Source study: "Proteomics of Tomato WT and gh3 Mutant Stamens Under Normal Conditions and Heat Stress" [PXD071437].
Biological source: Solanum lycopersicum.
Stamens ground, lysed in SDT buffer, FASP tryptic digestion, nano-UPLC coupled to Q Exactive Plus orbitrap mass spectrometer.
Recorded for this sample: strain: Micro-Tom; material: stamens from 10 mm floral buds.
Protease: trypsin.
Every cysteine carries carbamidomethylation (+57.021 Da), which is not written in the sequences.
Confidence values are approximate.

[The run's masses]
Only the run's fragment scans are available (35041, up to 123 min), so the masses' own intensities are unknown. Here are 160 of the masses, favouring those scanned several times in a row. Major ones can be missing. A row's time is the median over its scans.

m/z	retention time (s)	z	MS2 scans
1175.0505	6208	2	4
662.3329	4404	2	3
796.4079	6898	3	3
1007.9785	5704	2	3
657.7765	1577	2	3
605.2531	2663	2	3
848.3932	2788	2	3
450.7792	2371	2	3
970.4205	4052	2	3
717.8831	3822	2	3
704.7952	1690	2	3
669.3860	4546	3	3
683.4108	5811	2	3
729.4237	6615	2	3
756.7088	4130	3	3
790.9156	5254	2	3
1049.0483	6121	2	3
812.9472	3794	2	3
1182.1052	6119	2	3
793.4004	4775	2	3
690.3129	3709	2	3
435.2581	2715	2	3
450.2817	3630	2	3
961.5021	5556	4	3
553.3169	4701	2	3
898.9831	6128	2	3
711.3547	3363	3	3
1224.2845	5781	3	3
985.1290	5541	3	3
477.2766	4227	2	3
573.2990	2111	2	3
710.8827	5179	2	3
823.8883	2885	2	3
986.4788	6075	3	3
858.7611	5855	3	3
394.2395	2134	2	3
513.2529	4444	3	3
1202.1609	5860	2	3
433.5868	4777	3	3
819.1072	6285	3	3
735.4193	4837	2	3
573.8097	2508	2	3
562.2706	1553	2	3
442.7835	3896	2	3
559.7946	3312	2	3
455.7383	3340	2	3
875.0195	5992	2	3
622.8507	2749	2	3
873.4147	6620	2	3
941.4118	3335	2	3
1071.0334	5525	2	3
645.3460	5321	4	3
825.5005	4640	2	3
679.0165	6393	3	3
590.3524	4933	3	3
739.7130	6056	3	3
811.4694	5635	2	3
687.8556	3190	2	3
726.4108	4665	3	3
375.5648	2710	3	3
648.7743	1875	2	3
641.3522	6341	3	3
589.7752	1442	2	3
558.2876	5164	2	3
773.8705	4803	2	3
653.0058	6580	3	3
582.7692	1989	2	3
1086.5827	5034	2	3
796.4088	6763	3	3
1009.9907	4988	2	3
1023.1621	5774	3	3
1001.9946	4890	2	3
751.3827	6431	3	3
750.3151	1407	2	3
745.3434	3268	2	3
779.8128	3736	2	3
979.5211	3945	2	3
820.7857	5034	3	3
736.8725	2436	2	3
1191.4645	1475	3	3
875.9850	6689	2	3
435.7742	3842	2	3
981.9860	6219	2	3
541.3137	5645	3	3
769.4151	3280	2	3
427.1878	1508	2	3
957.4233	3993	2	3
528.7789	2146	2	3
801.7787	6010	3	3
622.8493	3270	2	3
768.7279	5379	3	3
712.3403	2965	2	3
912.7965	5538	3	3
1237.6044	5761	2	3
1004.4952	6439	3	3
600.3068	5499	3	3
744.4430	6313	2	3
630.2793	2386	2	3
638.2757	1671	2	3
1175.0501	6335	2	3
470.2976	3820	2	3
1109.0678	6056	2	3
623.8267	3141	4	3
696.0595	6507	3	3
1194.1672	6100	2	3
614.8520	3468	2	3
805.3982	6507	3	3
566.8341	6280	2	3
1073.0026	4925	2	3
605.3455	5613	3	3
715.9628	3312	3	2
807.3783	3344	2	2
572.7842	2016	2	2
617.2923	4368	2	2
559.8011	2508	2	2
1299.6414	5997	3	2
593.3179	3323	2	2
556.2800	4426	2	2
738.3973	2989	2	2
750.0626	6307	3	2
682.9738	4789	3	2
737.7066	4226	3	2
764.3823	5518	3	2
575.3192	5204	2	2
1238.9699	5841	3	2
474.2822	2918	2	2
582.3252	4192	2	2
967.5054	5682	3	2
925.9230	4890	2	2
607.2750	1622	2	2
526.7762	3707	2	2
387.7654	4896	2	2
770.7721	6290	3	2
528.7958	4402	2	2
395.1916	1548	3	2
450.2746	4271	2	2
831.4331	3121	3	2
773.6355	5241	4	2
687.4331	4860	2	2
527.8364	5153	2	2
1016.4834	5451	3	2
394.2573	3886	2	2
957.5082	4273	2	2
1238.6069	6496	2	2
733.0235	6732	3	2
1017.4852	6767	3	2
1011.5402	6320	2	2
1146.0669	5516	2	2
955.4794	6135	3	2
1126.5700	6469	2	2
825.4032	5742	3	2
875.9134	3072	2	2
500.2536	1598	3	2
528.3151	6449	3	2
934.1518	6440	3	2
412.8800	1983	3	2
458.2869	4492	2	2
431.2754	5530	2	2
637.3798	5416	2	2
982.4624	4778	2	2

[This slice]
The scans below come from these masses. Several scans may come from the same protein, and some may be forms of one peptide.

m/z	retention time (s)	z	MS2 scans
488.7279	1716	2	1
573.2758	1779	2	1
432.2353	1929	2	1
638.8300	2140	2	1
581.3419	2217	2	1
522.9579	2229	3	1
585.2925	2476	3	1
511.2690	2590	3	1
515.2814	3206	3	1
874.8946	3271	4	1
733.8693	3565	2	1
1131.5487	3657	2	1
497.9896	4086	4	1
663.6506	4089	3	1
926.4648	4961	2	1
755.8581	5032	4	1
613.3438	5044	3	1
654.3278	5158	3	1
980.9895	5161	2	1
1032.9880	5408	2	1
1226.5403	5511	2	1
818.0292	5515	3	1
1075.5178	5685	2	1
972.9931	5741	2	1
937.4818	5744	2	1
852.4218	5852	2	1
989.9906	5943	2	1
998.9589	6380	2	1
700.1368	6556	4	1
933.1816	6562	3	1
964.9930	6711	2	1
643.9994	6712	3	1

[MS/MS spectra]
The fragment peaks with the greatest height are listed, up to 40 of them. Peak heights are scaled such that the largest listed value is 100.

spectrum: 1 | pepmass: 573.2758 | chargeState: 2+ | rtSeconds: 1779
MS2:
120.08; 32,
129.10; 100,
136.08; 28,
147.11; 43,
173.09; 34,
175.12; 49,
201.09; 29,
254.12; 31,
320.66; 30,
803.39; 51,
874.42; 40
Putative IDs:
1. EAAAEQIEER	fairly high
Fragment matches:
* 175.12 = y(1)
* 803.39 = y(6)
* 874.42 = y(7)
* 201.09 = b(2)
* 254.12 = b(3)-H2O
* 173.09 = a(2)

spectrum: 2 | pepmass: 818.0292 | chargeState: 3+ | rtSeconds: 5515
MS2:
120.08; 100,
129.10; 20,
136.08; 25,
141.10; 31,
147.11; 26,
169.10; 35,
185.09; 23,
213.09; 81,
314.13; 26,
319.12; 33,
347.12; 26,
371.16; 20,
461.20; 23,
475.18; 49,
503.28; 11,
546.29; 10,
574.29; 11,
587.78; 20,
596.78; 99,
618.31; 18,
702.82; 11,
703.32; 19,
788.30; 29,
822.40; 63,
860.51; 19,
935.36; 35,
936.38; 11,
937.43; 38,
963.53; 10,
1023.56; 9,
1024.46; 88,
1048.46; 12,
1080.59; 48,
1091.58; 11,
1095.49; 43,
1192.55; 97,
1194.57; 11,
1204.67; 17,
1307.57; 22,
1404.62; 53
Putative IDs:
1. CWQPTDFLPDPASDGFDEQVK	high
Fragment matches:
* 147.11 = y(1)
* 503.28 = y(4)
* 618.31 = y(5)
* 822.40 = y(7)
* 937.43 = y(8)
* 1024.46 = y(9)
* 1095.49 = y(10)
* 1192.55 = y(11)
* 596.78 = y(11)++
* 1307.57 = y(12)
* 1404.62 = y(13)
* 702.82 = y(13)++
* 347.12 = b(2)
* 475.18 = b(3)
* 788.30 = b(6)
* 935.36 = b(7)
* 1048.46 = b(8)
* 129.10 = y(1)-H2O
* 587.78 = y(11)-H2O++
* 319.12 = a(2)
* 141.10 = internal PA-CO
* 169.10 = internal PA
* 185.09 = internal PD-CO
* 213.09 = internal PD
* 314.13 = internal PTD
* 371.16 = internal DPAS
* 461.20 = internal PTDF
* 574.29 = internal PTDFL
* 120.08 = imm. F
* 703.32 = y(13)++ isotope

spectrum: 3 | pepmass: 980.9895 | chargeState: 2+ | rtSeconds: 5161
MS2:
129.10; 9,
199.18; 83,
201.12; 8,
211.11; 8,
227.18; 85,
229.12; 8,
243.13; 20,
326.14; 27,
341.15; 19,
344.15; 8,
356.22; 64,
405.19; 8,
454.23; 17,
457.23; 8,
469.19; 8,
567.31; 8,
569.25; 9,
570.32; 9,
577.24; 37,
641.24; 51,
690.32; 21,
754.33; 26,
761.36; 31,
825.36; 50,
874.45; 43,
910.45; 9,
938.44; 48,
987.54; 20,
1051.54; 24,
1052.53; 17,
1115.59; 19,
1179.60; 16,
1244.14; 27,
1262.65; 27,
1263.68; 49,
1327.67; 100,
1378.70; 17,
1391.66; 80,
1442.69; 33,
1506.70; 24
Putative IDs:
1. LLEVDPDGAILAIGDM(ox)M(ox)R	high
Fragment matches:
* 469.19 = y(3)
* 641.24 = y(5)
* 754.33 = y(6)
* 825.36 = y(7)
* 938.44 = y(8)
* 1051.54 = y(9)
* 1179.60 = y(11)
* 1391.66 = y(13)
* 1506.70 = y(14)
* 227.18 = b(2)
* 356.22 = b(3)
* 570.32 = b(5)
* 910.45 = b(9)
* 405.19 = y(3)-CH4SO
* 577.24 = y(5)-CH4SO
* 690.32 = y(6)-CH4SO
* 761.36 = y(7)-CH4SO
* 874.45 = y(8)-CH4SO
* 987.54 = y(9)-CH4SO
* 1115.59 = y(11)-CH4SO
* 1327.67 = y(13)-CH4SO
* 1442.69 = y(14)-CH4SO
* 199.18 = a(2)
* 201.12 = internal EV-CO
* 211.11 = internal EV-H2O
* 229.12 = internal EV
* 243.13 = internal LE
* 326.14 = internal EVD-H2O
* 341.15 = internal PDGA
* 344.15 = internal EVD
* 454.23 = internal PDGAI
* 457.23 = internal LEVD
* 567.31 = internal PDGAIL

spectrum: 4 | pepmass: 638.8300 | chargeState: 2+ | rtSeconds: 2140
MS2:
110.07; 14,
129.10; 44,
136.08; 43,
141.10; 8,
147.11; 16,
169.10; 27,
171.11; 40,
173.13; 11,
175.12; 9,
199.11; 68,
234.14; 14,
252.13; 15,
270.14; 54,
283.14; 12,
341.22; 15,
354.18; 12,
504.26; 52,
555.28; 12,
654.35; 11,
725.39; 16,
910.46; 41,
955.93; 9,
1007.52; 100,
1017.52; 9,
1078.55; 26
Putative IDs:
1. TPAPGQAVYSASK	high
Fragment matches:
* 147.11 = y(1)
* 234.14 = y(2)
* 555.28 = y(5)
* 654.35 = y(6)
* 725.39 = y(7)
* 910.46 = y(9)
* 1007.52 = y(10)
* 504.26 = y(10)++
* 1078.55 = y(11)
* 199.11 = b(2)
* 270.14 = b(3)
* 129.10 = y(1)-H2O
* 252.13 = b(3)-H2O
* 171.11 = a(2)
* 141.10 = internal PA-CO
* 169.10 = internal PA
* 283.14 = internal PGQ
* 354.18 = internal APGQ
* 136.08 = imm. Y

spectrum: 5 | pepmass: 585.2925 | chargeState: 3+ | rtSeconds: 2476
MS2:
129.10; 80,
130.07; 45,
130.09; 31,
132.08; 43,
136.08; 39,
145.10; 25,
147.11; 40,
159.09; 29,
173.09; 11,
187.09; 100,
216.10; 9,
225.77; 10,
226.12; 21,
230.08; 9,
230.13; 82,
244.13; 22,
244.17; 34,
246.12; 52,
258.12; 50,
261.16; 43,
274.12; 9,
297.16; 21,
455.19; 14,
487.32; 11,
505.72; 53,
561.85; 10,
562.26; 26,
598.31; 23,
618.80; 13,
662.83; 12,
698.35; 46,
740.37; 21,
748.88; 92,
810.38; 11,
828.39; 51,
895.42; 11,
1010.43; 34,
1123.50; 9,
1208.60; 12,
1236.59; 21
Putative IDs:
1. AWTAEENRHGDLLNK	high
Fragment matches:
* 147.11 = y(1)
* 261.16 = y(2)
* 487.32 = y(4)
* 244.17 = y(4)++
* 598.31 = y(10)++
* 662.83 = y(11)++
* 698.35 = y(12)++
* 748.88 = y(13)++
* 258.12 = b(2)
* 129.10 = y(1)-H2O
* 130.09 = y(1)-NH3
* 244.13 = y(2)-NH3
* 740.37 = y(13)-NH3++
* 230.13 = a(2)
* 145.10 = internal TA-CO
* 173.09 = internal TA
* 159.09 = imm. W

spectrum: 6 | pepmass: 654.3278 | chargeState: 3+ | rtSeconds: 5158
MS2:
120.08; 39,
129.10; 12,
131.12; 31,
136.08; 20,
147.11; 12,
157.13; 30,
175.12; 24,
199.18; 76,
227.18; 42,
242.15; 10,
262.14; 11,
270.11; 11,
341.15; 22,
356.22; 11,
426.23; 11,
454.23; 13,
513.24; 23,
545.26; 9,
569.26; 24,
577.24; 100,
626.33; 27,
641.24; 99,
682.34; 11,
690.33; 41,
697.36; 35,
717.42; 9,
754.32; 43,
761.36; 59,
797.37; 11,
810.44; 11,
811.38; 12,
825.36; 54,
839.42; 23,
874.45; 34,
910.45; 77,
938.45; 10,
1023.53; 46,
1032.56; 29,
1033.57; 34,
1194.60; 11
The same neutral mass as scan 3, in a different charge state and at about the same time. Recurring here: that scan's b(2), b(3), b(9), y(5), y(6), y(7) and y(8).
Putative IDs:
1. LLEVDPDGAILAIGDM(ox)M(ox)R	high
Fragment matches:
* 175.12 = y(1)
* 641.24 = y(5)
* 754.32 = y(6)
* 825.36 = y(7)
* 938.45 = y(8)
* 227.18 = b(2)
* 356.22 = b(3)
* 839.42 = b(8)
* 910.45 = b(9)
* 1023.53 = b(10)
* 577.24 = y(5)-CH4SO
* 690.33 = y(6)-CH4SO
* 874.45 = y(8)-CH4SO
* 199.18 = a(2)
* 242.15 = internal GAI
* 270.11 = internal PDG
* 341.15 = internal PDGA
* 454.23 = internal PDGAI

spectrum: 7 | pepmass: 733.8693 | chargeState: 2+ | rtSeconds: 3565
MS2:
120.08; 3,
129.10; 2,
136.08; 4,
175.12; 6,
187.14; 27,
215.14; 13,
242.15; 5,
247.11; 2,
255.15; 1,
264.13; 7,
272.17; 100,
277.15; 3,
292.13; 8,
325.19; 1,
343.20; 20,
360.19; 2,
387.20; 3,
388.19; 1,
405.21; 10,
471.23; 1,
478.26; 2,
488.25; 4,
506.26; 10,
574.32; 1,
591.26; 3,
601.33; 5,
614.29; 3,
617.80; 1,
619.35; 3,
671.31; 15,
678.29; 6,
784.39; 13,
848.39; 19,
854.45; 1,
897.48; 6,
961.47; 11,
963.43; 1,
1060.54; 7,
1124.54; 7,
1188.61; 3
Putative IDs:
1. TIQYLIGSGM(ox)DPR	high
Fragment matches:
* 175.12 = y(1)
* 272.17 = y(2)
* 387.20 = y(3)
* 591.26 = y(5)
* 678.29 = y(6)
* 848.39 = y(8)
* 961.47 = y(9)
* 1124.54 = y(10)
* 215.14 = b(2)
* 343.20 = b(3)
* 506.26 = b(4)
* 619.35 = b(5)
* 255.15 = y(2)-NH3
* 614.29 = y(6)-CH4SO
* 671.31 = y(7)-CH4SO
* 897.48 = y(9)-CH4SO
* 1060.54 = y(10)-CH4SO
* 1188.61 = y(11)-CH4SO
* 617.80 = y(11)-H2O++
* 325.19 = b(3)-H2O
* 488.25 = b(4)-H2O
* 601.33 = b(5)-H2O
* 187.14 = a(2)
* 478.26 = a(4)
* 242.15 = internal IQ
* 264.13 = internal QY-CO
* 277.15 = internal YL
* 292.13 = internal QY
* 405.21 = internal IQY
* 136.08 = imm. Y

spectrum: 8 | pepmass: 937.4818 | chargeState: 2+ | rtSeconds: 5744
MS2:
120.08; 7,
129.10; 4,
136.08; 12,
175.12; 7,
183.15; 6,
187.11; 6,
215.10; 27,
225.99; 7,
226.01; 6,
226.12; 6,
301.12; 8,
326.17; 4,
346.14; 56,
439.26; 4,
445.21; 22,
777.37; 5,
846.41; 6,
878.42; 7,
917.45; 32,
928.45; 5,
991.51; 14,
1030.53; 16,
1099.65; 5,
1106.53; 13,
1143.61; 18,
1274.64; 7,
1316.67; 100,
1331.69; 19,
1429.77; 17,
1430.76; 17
Putative IDs:
1. DVMVLPLDLTSGEESLR	high
Fragment matches:
* 175.12 = y(1)
* 777.37 = y(7)
* 878.42 = y(8)
* 991.51 = y(9)
* 1106.53 = y(10)
* 1316.67 = y(12)
* 1429.77 = y(13)
* 215.10 = b(2)
* 346.14 = b(3)
* 445.21 = b(4)
* 187.11 = a(2)
* 326.17 = internal PLD
* 439.26 = internal LPLD

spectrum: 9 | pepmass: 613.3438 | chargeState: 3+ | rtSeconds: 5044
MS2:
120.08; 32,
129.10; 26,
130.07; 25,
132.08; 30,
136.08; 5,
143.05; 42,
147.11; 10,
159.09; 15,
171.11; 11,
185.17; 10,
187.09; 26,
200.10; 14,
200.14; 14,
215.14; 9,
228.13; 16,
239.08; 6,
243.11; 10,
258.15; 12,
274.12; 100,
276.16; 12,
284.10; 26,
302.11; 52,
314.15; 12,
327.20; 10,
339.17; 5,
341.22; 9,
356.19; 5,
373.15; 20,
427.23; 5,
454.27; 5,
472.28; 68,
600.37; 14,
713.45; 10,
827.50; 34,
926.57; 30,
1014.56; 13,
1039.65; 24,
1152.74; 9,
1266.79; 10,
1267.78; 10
Putative IDs:
1. DWAAQNLLVNLKPVEK	high
Fragment matches:
* 147.11 = y(1)
* 276.16 = y(2)
* 472.28 = y(4)
* 600.37 = y(5)
* 713.45 = y(6)
* 827.50 = y(7)
* 926.57 = y(8)
* 1039.65 = y(9)
* 1152.74 = y(10)
* 302.11 = b(2)
* 373.15 = b(3)
* 129.10 = y(1)-H2O
* 258.15 = y(2)-H2O
* 454.27 = y(4)-H2O
* 284.10 = b(2)-H2O
* 274.12 = a(2)
* 200.10 = internal AQ
* 200.14 = internal NL-CO
* 228.13 = internal NL
* 243.11 = internal QN
* 314.15 = internal AQN
* 327.20 = internal LVN
* 341.22 = internal NLL
* 356.19 = internal QNL
* 427.23 = internal AQNL
* 159.09 = imm. W

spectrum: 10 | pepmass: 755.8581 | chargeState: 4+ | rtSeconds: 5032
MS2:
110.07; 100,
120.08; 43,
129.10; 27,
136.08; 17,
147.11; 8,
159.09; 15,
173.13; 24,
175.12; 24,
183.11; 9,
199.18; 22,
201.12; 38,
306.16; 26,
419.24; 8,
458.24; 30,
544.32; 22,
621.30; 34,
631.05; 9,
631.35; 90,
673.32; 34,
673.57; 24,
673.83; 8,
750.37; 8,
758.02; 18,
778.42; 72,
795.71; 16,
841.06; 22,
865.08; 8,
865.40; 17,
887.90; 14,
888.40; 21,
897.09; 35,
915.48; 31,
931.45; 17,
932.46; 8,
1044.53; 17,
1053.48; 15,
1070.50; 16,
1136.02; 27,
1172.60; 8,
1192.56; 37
Putative IDs:
1. ISMPAHLMYDGRDDNLFEHFSAVAQR	high
Fragment matches:
* 175.12 = y(1)
* 544.32 = y(5)
* 631.35 = y(6)
* 778.42 = y(7)
* 915.48 = y(8)
* 458.24 = y(8)++
* 1044.53 = y(9)
* 931.45 = y(16)++
* 621.30 = y(16)+++
* 1070.50 = y(18)++
* 1136.02 = y(19)++
* 1192.56 = y(20)++
* 841.06 = y(21)+++
* 897.09 = y(23)+++
* 201.12 = b(2)
* 1053.48 = b(18)++
* 183.11 = b(2)-H2O
* 173.13 = a(2)
* 306.16 = internal PAH
* 419.24 = internal PAHL
* 110.07 = imm. H
* 120.08 = imm. F
* 136.08 = imm. Y

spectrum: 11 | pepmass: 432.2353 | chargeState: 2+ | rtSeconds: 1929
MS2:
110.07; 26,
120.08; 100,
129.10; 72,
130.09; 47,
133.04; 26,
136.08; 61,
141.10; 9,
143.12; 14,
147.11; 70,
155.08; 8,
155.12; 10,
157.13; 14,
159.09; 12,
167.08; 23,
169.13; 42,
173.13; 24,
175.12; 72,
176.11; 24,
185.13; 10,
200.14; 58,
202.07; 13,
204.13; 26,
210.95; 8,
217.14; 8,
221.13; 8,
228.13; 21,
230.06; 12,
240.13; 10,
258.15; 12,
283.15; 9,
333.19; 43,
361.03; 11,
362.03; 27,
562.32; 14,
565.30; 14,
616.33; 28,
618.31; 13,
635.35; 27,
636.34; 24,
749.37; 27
Putative IDs:
1. NLAPTYGK	medium
Fragment matches:
* 147.11 = y(1)
* 204.13 = y(2)
* 565.30 = y(5)
* 283.15 = y(5)++
* 636.34 = y(6)
* 228.13 = b(2)
* 129.10 = y(1)-H2O
* 130.09 = y(1)-NH3
* 200.14 = a(2)
* 136.08 = imm. Y

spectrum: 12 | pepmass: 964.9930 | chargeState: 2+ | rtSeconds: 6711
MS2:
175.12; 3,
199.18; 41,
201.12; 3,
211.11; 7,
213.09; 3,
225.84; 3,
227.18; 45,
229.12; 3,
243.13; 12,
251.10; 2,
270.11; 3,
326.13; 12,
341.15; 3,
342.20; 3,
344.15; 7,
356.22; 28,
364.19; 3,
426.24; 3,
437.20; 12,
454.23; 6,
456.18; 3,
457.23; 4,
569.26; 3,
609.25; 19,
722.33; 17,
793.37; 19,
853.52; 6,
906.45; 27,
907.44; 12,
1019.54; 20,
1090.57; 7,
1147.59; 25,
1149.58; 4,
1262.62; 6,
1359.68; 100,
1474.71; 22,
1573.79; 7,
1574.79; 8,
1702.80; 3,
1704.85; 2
Against scan 6, the neutral mass is about 31.99 Da lighter. Shared peaks include scan 6's b(2), b(3) and y(1). Moved by the same mass: that scan's y(5) to 609.25, y(6) to 722.33, y(7) to 793.37, y(8) to 906.45.
Putative IDs:
1. LLEVDPDGAILAIGDMMR	high
Fragment matches:
* 175.12 = y(1)
* 437.20 = y(3)
* 609.25 = y(5)
* 722.33 = y(6)
* 793.37 = y(7)
* 906.45 = y(8)
* 1019.54 = y(9)
* 1090.57 = y(10)
* 1147.59 = y(11)
* 1262.62 = y(12)
* 1359.68 = y(13)
* 1474.71 = y(14)
* 1573.79 = y(15)
* 1702.80 = y(16)
* 227.18 = b(2)
* 356.22 = b(3)
* 199.18 = a(2)
* 201.12 = internal EV-CO
* 211.11 = internal EV-H2O
* 213.09 = internal DP
* 229.12 = internal EV
* 243.13 = internal LE
* 270.11 = internal PDG
* 326.13 = internal EVD-H2O
* 341.15 = internal PDGA
* 342.20 = internal LEV
* 344.15 = internal EVD
* 454.23 = internal PDGAI
* 457.23 = internal LEVD
* 1574.79 = y(15) isotope

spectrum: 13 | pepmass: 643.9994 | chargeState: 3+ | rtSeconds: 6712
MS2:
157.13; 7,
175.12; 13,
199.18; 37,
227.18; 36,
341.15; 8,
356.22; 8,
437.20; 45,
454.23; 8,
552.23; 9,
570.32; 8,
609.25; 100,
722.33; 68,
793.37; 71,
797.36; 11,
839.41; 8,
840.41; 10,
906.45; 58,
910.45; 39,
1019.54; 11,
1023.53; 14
Putative IDs:
1. LLEVDPDGAILAIGDMMR at M+1	high
Fragment matches:
* 175.12 = y(1)
* 437.20 = y(3)
* 552.23 = y(4)
* 609.25 = y(5)
* 722.33 = y(6)
* 793.37 = y(7)
* 906.45 = y(8)
* 1019.54 = y(9)
* 227.18 = b(2)
* 356.22 = b(3)
* 570.32 = b(5)
* 839.41 = b(8)
* 910.45 = b(9)
* 1023.53 = b(10)
* 199.18 = a(2)
* 454.23 = internal PDGAI
* 840.41 = b(8) isotope

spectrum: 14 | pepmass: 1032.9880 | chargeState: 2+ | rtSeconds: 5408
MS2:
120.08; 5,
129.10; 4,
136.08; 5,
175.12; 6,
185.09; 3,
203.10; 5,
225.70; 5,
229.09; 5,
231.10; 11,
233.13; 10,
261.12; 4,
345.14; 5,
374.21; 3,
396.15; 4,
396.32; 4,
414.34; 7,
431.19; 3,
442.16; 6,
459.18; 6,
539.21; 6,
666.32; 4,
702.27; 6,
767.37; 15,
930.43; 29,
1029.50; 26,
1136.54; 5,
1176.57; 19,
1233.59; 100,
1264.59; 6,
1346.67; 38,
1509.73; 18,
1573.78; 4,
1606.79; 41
Putative IDs:
1. TENNPYLGFVYTSFQER	high
Fragment matches:
* 175.12 = y(1)
* 666.32 = y(5)
* 767.37 = y(6)
* 930.43 = y(7)
* 1029.50 = y(8)
* 1176.57 = y(9)
* 1233.59 = y(10)
* 1346.67 = y(11)
* 1509.73 = y(12)
* 1606.79 = y(13)
* 231.10 = b(2)
* 345.14 = b(3)
* 459.18 = b(4)
* 442.16 = b(4)-NH3
* 539.21 = b(5)-NH3
* 702.27 = b(6)-NH3
* 203.10 = a(2)
* 431.19 = a(4)
* 229.09 = internal NN
* 233.13 = internal PY-CO
* 261.12 = internal PY
* 374.21 = internal PYL
* 120.08 = imm. F
* 136.08 = imm. Y

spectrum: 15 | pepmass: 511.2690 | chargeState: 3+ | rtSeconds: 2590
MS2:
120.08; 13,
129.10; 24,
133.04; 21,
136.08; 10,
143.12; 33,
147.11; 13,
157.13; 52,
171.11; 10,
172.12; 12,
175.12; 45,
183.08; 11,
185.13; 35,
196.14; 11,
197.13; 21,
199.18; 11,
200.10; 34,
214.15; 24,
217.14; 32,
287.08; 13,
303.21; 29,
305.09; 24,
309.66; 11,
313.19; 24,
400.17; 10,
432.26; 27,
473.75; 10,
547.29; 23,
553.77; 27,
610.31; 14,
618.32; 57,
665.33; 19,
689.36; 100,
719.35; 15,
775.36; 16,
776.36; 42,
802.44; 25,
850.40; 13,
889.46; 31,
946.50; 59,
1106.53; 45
Putative IDs:
1. LAQICGSIAADEKR	high
Fragment matches:
* 175.12 = y(1)
* 303.21 = y(2)
* 432.26 = y(3)
* 547.29 = y(4)
* 618.32 = y(5)
* 309.66 = y(5)++
* 689.36 = y(6)
* 802.44 = y(7)
* 946.50 = y(9)
* 473.75 = y(9)++
* 1106.53 = y(10)
* 553.77 = y(10)++
* 610.31 = y(11)++
* 185.13 = b(2)
* 313.19 = b(3)
* 665.33 = y(12)-H2O++
* 157.13 = a(2)
* 200.10 = internal AQ
* 287.08 = internal CGS-H2O
* 305.09 = internal CGS
* 133.04 = imm. C(cam)

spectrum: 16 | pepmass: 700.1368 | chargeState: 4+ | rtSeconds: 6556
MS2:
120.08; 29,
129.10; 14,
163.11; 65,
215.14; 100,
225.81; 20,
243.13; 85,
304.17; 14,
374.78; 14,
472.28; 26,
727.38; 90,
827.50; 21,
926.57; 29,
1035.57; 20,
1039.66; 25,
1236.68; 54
Relative to scan 9, the neutral mass is about 959.51 Da heavier. The peaks in common include scan 9's y(4), y(7), y(8) and y(9).
Putative IDs:
1. IEVFDSLRDWAAQNLLVNLKPVEK	low
Fragment matches:
* 472.28 = y(4)
* 827.50 = y(7)
* 926.57 = y(8)
* 1039.66 = y(9)
* 243.13 = b(2)
* 129.10 = y(1)-H2O
* 215.14 = a(2)
* 120.08 = imm. F

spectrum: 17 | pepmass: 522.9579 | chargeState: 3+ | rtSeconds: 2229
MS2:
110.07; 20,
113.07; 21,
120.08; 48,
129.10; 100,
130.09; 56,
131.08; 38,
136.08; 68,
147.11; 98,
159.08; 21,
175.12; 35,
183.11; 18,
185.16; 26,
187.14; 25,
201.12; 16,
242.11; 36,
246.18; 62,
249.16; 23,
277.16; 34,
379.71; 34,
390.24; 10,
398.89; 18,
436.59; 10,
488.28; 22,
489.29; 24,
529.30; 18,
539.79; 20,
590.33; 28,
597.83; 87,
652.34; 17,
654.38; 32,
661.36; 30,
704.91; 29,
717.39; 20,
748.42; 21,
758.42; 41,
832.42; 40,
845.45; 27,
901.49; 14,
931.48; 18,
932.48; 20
Putative IDs:
1. ASTIHRPSVEVGSVK	high
Fragment matches:
* 147.11 = y(1)
* 246.18 = y(2)
* 390.24 = y(4)
* 901.49 = y(9)
* 529.30 = y(10)++
* 597.83 = y(11)++
* 654.38 = y(12)++
* 436.59 = y(12)+++
* 704.91 = y(13)++
* 748.42 = y(14)++
* 159.08 = b(2)
* 539.79 = b(10)++
* 129.10 = y(1)-H2O
* 130.09 = y(1)-NH3
* 242.11 = b(3)-H2O
* 652.34 = b(13)-H2O++
* 131.08 = a(2)
* 110.07 = imm. H

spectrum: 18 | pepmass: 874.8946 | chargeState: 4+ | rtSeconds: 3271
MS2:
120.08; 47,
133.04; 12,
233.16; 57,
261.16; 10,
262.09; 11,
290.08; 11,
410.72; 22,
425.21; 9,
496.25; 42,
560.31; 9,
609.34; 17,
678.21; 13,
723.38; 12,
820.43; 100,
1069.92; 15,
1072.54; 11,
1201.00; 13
Putative IDs: not identified

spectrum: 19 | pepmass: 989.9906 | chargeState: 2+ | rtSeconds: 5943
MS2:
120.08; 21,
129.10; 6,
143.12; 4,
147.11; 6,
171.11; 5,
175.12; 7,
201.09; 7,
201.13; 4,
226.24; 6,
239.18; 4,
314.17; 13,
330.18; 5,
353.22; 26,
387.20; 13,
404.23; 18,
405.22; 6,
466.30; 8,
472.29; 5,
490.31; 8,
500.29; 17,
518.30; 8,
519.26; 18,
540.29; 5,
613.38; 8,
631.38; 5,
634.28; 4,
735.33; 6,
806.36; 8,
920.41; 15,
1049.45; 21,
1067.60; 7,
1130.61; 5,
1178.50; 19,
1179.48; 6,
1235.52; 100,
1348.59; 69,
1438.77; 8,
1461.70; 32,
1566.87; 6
Putative IDs:
1. GLFSLILGEENATDDTQR	high
Fragment matches:
* 175.12 = y(1)
* 404.23 = y(3)
* 519.26 = y(4)
* 634.28 = y(5)
* 735.33 = y(6)
* 806.36 = y(7)
* 920.41 = y(8)
* 1049.45 = y(9)
* 1178.50 = y(10)
* 1235.52 = y(11)
* 1348.59 = y(12)
* 1461.70 = y(13)
* 171.11 = b(2)
* 405.22 = b(4)
* 518.30 = b(5)
* 631.38 = b(6)
* 387.20 = b(4)-H2O
* 500.29 = b(5)-H2O
* 613.38 = b(6)-H2O
* 143.12 = a(2)
* 490.31 = a(5)
* 201.13 = internal SL
* 120.08 = imm. F
Likely co-fragmented peptide: AEIVKEELFAPVLYVMK/2 at m/z 990.05, with y(1) 147.11, b(2) 201.09, b(3) 314.17, y(4) 540.29, y(9) 1067.60, b(10) 1130.61, y(12) 1438.77, y(13) 1566.87

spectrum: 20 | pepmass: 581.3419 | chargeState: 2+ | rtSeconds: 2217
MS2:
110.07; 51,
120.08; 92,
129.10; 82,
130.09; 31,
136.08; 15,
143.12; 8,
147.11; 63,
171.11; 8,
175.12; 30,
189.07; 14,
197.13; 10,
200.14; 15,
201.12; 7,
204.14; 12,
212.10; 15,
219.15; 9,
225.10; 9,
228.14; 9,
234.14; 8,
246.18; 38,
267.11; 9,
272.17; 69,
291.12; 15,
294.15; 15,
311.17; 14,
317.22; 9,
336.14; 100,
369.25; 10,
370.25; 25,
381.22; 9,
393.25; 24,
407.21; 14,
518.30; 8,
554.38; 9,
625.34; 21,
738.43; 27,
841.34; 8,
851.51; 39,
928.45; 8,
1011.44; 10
Putative IDs:
1. NPVLINQHVK	high
Fragment matches:
* 147.11 = y(1)
* 246.18 = y(2)
* 625.34 = y(5)
* 738.43 = y(6)
* 851.51 = y(7)
* 212.10 = b(2)
* 311.17 = b(3)
* 129.10 = y(1)-H2O
* 130.09 = y(1)-NH3
* 294.15 = b(3)-NH3
* 110.07 = imm. H

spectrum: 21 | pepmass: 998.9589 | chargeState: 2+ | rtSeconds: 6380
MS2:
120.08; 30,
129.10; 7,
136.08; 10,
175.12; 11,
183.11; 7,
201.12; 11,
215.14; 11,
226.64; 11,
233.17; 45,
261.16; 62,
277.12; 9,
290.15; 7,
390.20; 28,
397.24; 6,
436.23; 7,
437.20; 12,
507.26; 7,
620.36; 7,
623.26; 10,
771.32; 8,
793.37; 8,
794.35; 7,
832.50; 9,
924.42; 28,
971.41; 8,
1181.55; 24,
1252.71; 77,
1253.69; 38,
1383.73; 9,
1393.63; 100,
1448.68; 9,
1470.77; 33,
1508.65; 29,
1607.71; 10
Putative IDs:
1. LFEVDPDGTVMAVADMMR	high
Fragment matches:
* 175.12 = y(1)
* 437.20 = y(3)
* 623.26 = y(5)
* 793.37 = y(7)
* 924.42 = y(8)
* 1181.55 = y(11)
* 1393.63 = y(13)
* 1508.65 = y(14)
* 1607.71 = y(15)
* 261.16 = b(2)
* 390.20 = b(3)
* 233.17 = a(2)
* 183.11 = internal TV-H2O
* 201.12 = internal TV
* 277.12 = internal FE
* 120.08 = imm. F
Likely co-fragmented peptide: IAAFVPNDGCLNYIEENDEVLIAGFGR/3 at m/z 999.48, with y(4) 436.23, y(5) 507.26, y(6) 620.36, y(8) 832.50

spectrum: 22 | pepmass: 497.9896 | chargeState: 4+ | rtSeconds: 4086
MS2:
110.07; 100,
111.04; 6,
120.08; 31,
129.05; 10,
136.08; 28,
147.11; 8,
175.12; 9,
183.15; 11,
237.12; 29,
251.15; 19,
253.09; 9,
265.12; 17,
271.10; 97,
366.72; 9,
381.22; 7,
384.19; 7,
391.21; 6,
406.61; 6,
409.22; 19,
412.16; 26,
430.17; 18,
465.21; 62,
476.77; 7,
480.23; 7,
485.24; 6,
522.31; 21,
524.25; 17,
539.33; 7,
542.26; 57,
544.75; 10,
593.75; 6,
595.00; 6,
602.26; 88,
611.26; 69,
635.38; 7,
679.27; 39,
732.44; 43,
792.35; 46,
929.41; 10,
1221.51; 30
Putative IDs:
1. EYHLYRDEDILGTLHD	fairly high
Fragment matches:
* 271.10 = y(2)
* 384.19 = y(3)
* 485.24 = y(4)
* 542.26 = y(5)
* 430.17 = b(3)
* 1221.51 = b(9)
* 611.26 = b(9)++
* 253.09 = y(2)-H2O
* 524.25 = y(5)-H2O
* 412.16 = b(3)-H2O
* 480.23 = b(7)-H2O++
* 544.75 = b(8)-H2O++
* 602.26 = b(9)-H2O++
* 265.12 = a(2)
* 251.15 = internal HL
* 409.22 = internal GTLH
* 110.07 = imm. H
* 136.08 = imm. Y

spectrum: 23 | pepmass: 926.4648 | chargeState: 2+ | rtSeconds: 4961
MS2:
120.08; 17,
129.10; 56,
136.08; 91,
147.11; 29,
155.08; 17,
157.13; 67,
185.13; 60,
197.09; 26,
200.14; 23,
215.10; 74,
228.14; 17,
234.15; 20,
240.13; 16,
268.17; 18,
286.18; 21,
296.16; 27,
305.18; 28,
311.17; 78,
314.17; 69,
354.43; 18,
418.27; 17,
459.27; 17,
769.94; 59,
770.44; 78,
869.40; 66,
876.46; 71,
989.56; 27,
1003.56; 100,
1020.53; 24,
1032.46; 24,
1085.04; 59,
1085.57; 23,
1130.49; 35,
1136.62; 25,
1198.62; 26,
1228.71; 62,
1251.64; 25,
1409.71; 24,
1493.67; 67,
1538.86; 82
Putative IDs:
1. AIEEGTDFIETDILASK	high
Fragment matches:
* 147.11 = y(1)
* 234.15 = y(2)
* 305.18 = y(3)
* 418.27 = y(4)
* 876.46 = y(8)
* 989.56 = y(9)
* 1136.62 = y(10)
* 1251.64 = y(11)
* 1409.71 = y(13)
* 185.13 = b(2)
* 314.17 = b(3)
* 129.10 = y(1)-H2O
* 296.16 = b(3)-H2O
* 157.13 = a(2)
* 286.18 = a(3)
* 120.08 = imm. F

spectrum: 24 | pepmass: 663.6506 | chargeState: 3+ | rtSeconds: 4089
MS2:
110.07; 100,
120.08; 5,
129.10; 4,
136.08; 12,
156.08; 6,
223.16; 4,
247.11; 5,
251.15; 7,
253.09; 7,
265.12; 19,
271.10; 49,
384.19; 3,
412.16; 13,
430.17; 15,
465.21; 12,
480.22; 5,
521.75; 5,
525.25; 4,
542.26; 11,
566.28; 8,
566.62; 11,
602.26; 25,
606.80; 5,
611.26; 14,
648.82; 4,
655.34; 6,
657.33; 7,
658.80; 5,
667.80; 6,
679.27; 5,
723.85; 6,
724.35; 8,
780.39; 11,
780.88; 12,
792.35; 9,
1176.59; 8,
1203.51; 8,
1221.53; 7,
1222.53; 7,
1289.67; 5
The same neutral mass as scan 22, at another charge and at about the same time. Shared peaks include scan 22's b(3), b(9), b(9)++, y(2), y(3) and y(5).
Putative IDs:
1. EYHLYRDEDILGTLHD	fairly high
Fragment matches:
* 271.10 = y(2)
* 384.19 = y(3)
* 542.26 = y(5)
* 655.34 = y(6)
* 723.85 = y(12)++
* 780.39 = y(13)++
* 566.28 = y(14)+++
* 430.17 = b(3)
* 1221.53 = b(9)
* 611.26 = b(9)++
* 667.80 = b(10)++
* 724.35 = b(11)++
* 253.09 = y(2)-H2O
* 412.16 = b(3)-H2O
* 525.25 = b(4)-H2O
* 480.22 = b(7)-H2O++
* 1203.51 = b(9)-H2O
* 602.26 = b(9)-H2O++
* 658.80 = b(10)-H2O++
* 265.12 = a(2)
* 223.16 = internal HL-CO
* 251.15 = internal HL
* 110.07 = imm. H
* 136.08 = imm. Y
* 566.62 = y(14)+++ isotope
* 1222.53 = b(9) isotope

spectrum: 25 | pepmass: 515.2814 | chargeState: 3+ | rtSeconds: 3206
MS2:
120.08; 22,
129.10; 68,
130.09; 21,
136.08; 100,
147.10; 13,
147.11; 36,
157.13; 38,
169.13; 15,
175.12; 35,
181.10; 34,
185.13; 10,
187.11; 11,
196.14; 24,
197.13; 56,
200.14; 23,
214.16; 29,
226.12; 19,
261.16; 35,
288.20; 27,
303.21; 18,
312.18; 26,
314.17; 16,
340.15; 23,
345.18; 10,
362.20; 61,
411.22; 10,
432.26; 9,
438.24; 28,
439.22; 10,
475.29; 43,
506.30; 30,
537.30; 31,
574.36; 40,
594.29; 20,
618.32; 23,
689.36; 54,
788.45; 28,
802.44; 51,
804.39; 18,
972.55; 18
Putative IDs:
1. LAQVCGIIAADEKR	high
Fragment matches:
* 175.12 = y(1)
* 303.21 = y(2)
* 432.26 = y(3)
* 618.32 = y(5)
* 689.36 = y(6)
* 345.18 = y(6)++
* 802.44 = y(7)
* 972.55 = y(9)
* 185.13 = b(2)
* 157.13 = a(2)

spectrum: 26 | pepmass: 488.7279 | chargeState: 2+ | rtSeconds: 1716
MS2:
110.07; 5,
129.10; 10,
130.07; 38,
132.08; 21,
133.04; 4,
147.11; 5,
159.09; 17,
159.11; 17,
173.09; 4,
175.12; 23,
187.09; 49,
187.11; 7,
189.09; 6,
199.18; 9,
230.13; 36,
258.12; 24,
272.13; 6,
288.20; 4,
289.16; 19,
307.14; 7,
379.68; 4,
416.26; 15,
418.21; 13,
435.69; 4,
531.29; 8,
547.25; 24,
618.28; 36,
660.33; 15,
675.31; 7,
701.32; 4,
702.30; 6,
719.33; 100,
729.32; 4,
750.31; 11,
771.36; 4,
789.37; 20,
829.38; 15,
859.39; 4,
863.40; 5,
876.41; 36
Putative IDs:
1. AWTAEENR	high
Fragment matches:
* 175.12 = y(1)
* 289.16 = y(2)
* 418.21 = y(3)
* 547.25 = y(4)
* 618.28 = y(5)
* 719.33 = y(6)
* 258.12 = b(2)
* 272.13 = y(2)-NH3
* 701.32 = y(6)-H2O
* 702.30 = y(6)-NH3
* 230.13 = a(2)
* 173.09 = internal TA
* 159.09 = imm. W
Likely co-fragmented peptide: VSEEDLQR/2 at m/z 488.24, with b(2) 187.11, y(3) 416.26, y(4) 531.29, y(5) 660.33, y(6) 789.37, y(7) 876.41

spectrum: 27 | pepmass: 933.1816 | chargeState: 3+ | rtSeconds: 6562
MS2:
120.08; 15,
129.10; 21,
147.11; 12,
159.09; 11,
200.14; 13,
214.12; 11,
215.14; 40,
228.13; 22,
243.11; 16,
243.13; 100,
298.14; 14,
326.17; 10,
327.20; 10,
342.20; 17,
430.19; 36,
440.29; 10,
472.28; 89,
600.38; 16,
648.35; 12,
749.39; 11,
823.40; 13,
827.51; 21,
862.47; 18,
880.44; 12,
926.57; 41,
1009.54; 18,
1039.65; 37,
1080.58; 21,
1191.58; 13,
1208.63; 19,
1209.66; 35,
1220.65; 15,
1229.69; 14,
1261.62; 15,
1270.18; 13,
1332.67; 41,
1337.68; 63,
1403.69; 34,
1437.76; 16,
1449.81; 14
Against scan 9, this peptide measures about 959.51 Da heavier. Recurring here: that scan's y(1), y(4), y(5), y(7), y(8) and y(9). Shifted by that mass: that scan's b(2) to 1261.62 (b(10) here), b(3) to 1332.67 (b(11) here).
Putative IDs:
1. IEVFDSLRDWAAQNLLVNLKPVEK	high
Fragment matches:
* 147.11 = y(1)
* 472.28 = y(4)
* 600.38 = y(5)
* 827.51 = y(7)
* 926.57 = y(8)
* 1039.65 = y(9)
* 243.13 = b(2)
* 342.20 = b(3)
* 1261.62 = b(10)
* 1332.67 = b(11)
* 1403.69 = b(12)
* 823.40 = b(14)++
* 129.10 = y(1)-H2O
* 215.14 = a(2)
* 200.14 = internal NL-CO
* 214.12 = internal VN
* 228.13 = internal NL
* 243.11 = internal QN
* 326.17 = internal PVE
* 327.20 = internal LVN
* 440.29 = internal NLLV
* 120.08 = imm. F
* 159.09 = imm. W

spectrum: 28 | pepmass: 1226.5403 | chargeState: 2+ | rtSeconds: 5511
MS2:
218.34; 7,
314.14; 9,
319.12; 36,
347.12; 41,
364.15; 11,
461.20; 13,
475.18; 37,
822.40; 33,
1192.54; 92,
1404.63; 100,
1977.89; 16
Same neutral mass as scan 2, at another charge and at about the same time. The peaks in common include that scan's b(2), b(3), y(7), y(11) and y(13).
Putative IDs:
1. CWQPTDFLPDPASDGFDEQVK	fairly high
Fragment matches:
* 822.40 = y(7)
* 1192.54 = y(11)
* 1404.63 = y(13)
* 1977.89 = y(18)
* 347.12 = b(2)
* 475.18 = b(3)
* 319.12 = a(2)
* 314.14 = internal PTD
* 461.20 = internal PTDF

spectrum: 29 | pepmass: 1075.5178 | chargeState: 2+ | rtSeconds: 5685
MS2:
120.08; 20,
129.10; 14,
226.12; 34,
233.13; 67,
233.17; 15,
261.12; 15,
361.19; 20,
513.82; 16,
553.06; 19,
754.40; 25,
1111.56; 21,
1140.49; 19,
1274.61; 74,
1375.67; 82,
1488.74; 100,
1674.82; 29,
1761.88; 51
Putative IDs:
1. AGPYSWLTYEEVYETTIK	fairly high
Fragment matches:
* 754.40 = y(6)
* 1111.56 = y(9)
* 1274.61 = y(10)
* 1375.67 = y(11)
* 1488.74 = y(12)
* 1674.82 = y(13)
* 1761.88 = y(14)
* 226.12 = b(3)
* 129.10 = y(1)-H2O
* 233.13 = internal PY-CO
* 261.12 = internal PY

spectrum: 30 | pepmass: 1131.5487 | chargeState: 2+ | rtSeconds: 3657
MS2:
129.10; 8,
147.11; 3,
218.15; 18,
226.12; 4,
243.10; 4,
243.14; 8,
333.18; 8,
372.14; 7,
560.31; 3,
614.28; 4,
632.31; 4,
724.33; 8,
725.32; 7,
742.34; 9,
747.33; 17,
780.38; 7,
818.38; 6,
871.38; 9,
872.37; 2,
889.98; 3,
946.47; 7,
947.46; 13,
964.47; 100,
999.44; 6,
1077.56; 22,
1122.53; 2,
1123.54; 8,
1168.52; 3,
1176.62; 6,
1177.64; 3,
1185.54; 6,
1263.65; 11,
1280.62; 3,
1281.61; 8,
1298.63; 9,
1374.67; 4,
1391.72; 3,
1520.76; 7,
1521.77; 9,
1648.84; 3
Putative IDs: no confident match

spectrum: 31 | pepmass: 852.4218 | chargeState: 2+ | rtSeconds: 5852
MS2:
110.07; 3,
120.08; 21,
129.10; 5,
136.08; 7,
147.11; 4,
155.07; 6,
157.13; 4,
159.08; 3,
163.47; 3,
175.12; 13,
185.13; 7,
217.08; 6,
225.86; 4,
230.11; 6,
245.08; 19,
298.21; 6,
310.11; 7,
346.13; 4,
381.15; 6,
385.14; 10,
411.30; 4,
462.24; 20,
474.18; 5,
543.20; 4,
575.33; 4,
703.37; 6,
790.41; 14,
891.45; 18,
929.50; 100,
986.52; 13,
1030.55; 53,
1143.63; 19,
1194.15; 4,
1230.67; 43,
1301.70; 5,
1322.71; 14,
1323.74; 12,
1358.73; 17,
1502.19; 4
Putative IDs:
1. DETGASLTPWAIWTR	high
Fragment matches:
* 175.12 = y(1)
* 462.24 = y(3)
* 575.33 = y(4)
* 929.50 = y(7)
* 1030.55 = y(8)
* 1143.63 = y(9)
* 1230.67 = y(10)
* 1301.70 = y(11)
* 1358.73 = y(12)
* 245.08 = b(2)
* 346.13 = b(3)
* 474.18 = b(5)
* 385.14 = b(4)-H2O
* 543.20 = b(6)-H2O
* 217.08 = a(2)
* 157.13 = internal AI-CO
* 159.08 = internal TG
* 185.13 = internal AI
* 230.11 = internal TGA

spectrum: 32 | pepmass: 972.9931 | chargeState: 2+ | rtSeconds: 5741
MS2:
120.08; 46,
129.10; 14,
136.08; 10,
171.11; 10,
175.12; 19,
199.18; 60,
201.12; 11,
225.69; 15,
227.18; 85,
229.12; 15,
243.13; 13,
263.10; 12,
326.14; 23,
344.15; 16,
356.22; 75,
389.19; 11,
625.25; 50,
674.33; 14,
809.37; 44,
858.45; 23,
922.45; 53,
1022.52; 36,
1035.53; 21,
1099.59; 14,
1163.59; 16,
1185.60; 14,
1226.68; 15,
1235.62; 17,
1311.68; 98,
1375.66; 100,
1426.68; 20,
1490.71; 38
Putative IDs:
1. LLEVDPDGAILAIGDM(ox)MR	low
2. LLEVDPDGAILAIGDMM(ox)R	low
Localization is not certain.
Fragment matches for the leading candidate:
* 175.12 = y(1)
* 625.25 = y(5)
* 809.37 = y(7)
* 922.45 = y(8)
* 1035.53 = y(9)
* 1163.59 = y(11)
* 1375.66 = y(13)
* 1490.71 = y(14)
* 227.18 = b(2)
* 356.22 = b(3)
* 674.33 = y(6)-CH4SO
* 858.45 = y(8)-CH4SO
* 1099.59 = y(11)-CH4SO
* 1311.68 = y(13)-CH4SO
* 199.18 = a(2)
* 171.11 = internal IG
* 201.12 = internal EV-CO
* 229.12 = internal EV
* 243.13 = internal LE
* 326.14 = internal EVD-H2O
* 344.15 = internal EVD

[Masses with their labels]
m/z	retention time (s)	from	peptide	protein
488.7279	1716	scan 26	AWTAEENR	Acyl-[acyl-carrier-protein] desaturase (A0A3Q7IQC4)
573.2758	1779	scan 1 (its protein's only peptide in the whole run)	EAAAEQIEER	RING-type E3 ubiquitin transferase (A0A3Q7GIK4) (rests on one peptide)
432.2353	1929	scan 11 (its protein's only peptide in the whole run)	NLAPTYGK (uncertain)	Uncharacterized protein (A0A3Q7FP93), if the peptide is right (rests on one peptide)
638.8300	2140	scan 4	TPAPGQAVYSASK	Dehydrogenase/reductase SDR family member 7 (A0A3Q7G1P9)
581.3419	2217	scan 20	NPVLINQHVK	glycerophosphodiester phosphodiesterase (A0A3Q7HTT9)
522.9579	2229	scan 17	ASTIHRPSVEVGSVK	Acyl-[acyl-carrier-protein] desaturase (A0A3Q7IQC4)
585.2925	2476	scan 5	AWTAEENRHGDLLNK	Acyl-[acyl-carrier-protein] desaturase (A0A3Q7IQC4)
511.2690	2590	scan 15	LAQICGSIAADEKR	Acyl-[acyl-carrier-protein] desaturase (A0A3Q7IQC4)
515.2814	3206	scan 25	LAQVCGIIAADEKR	a variant or close relative of Acyl-[acyl-carrier-protein] desaturase (A0A3Q7IQC4)
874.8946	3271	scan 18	unlabelled	-
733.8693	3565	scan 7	TIQYLIGSGM(ox)DPR	Acyl-[acyl-carrier-protein] desaturase (A0A3Q7IQC4)
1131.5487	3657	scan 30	unlabelled	-
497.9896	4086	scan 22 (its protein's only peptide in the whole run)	EYHLYRDEDILGTLHD	Protein groES (A0A3Q7H4H4) (rests on one peptide)
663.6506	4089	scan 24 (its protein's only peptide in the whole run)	EYHLYRDEDILGTLHD	Protein groES (A0A3Q7H4H4) (rests on one peptide)
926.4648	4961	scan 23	AIEEGTDFIETDILASK	glycerophosphodiester phosphodiesterase (A0A3Q7HTT9)
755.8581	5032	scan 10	ISMPAHLMYDGRDDNLFEHFSAVAQR	Acyl-[acyl-carrier-protein] desaturase (A0A3Q7IQC4)
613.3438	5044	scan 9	DWAAQNLLVNLKPVEK	Acyl-[acyl-carrier-protein] desaturase (A0A3Q7IQC4)
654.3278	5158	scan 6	LLEVDPDGAILAIGDM(ox)M(ox)R	Acyl-[acyl-carrier-protein] desaturase (A0A3Q7IQC4)
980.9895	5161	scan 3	LLEVDPDGAILAIGDM(ox)M(ox)R	Acyl-[acyl-carrier-protein] desaturase (A0A3Q7IQC4)
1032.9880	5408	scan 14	TENNPYLGFVYTSFQER	Acyl-[acyl-carrier-protein] desaturase (A0A3Q7IQC4)
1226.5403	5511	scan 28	CWQPTDFLPDPASDGFDEQVK	Acyl-[acyl-carrier-protein] desaturase (A0A3Q7IQC4)
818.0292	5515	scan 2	CWQPTDFLPDPASDGFDEQVK	Acyl-[acyl-carrier-protein] desaturase (A0A3Q7IQC4)
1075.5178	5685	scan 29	AGPYSWLTYEEVYETTIK	Long-chain-fatty-acid--CoA ligase (A0A3Q7ETD1)
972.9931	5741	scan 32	LLEVDPDGAILAIGDM(ox)MR (site uncertain)	Acyl-[acyl-carrier-protein] desaturase (A0A3Q7IQC4)
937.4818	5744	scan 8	DVMVLPLDLTSGEESLR	Dehydrogenase/reductase SDR family member 7 (A0A3Q7G1P9)
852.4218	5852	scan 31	DETGASLTPWAIWTR	a variant or close relative of Acyl-[acyl-carrier-protein] desaturase (A0A3Q7IQC4)
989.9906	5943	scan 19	GLFSLILGEENATDDTQR	ER membrane protein complex subunit 3 (A0A3Q7GNK9)
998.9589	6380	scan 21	LFEVDPDGTVMAVADMMR	a variant or close relative of Acyl-[acyl-carrier-protein] desaturase (A0A3Q7IQC4)
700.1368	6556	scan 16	IEVFDSLRDWAAQNLLVNLKPVEK (uncertain)	Acyl-[acyl-carrier-protein] desaturase (A0A3Q7IQC4), if the peptide is right
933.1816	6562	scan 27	IEVFDSLRDWAAQNLLVNLKPVEK	Acyl-[acyl-carrier-protein] desaturase (A0A3Q7IQC4)
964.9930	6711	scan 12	LLEVDPDGAILAIGDMMR	Acyl-[acyl-carrier-protein] desaturase (A0A3Q7IQC4)
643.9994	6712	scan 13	LLEVDPDGAILAIGDMMR at M+1	Acyl-[acyl-carrier-protein] desaturase (A0A3Q7IQC4)

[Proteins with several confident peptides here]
- Scans 2, 3, 5, 6, 7, 9, 10, 12, 13, 14, 15, 17, 21, 25, 26, 27, 28, 31 and 32: 14 peptides of Acyl-[acyl-carrier-protein] desaturase (LOC101250561, A0A3Q7IQC4) or of its close relatives. Scan 16 may belong here too.
- Scans 4 and 8: 2 peptides of Dehydrogenase/reductase SDR family member 7 (LOC101253077, A0A3Q7G1P9). These scans cover residues 104-120 and 199-211 of its 329 residues.
- Scans 20 and 23: 2 peptides of glycerophosphodiester phosphodiesterase (LOC101261241, A0A3Q7HTT9). These scans cover residues 66-82 and 180-189 of its 391 residues.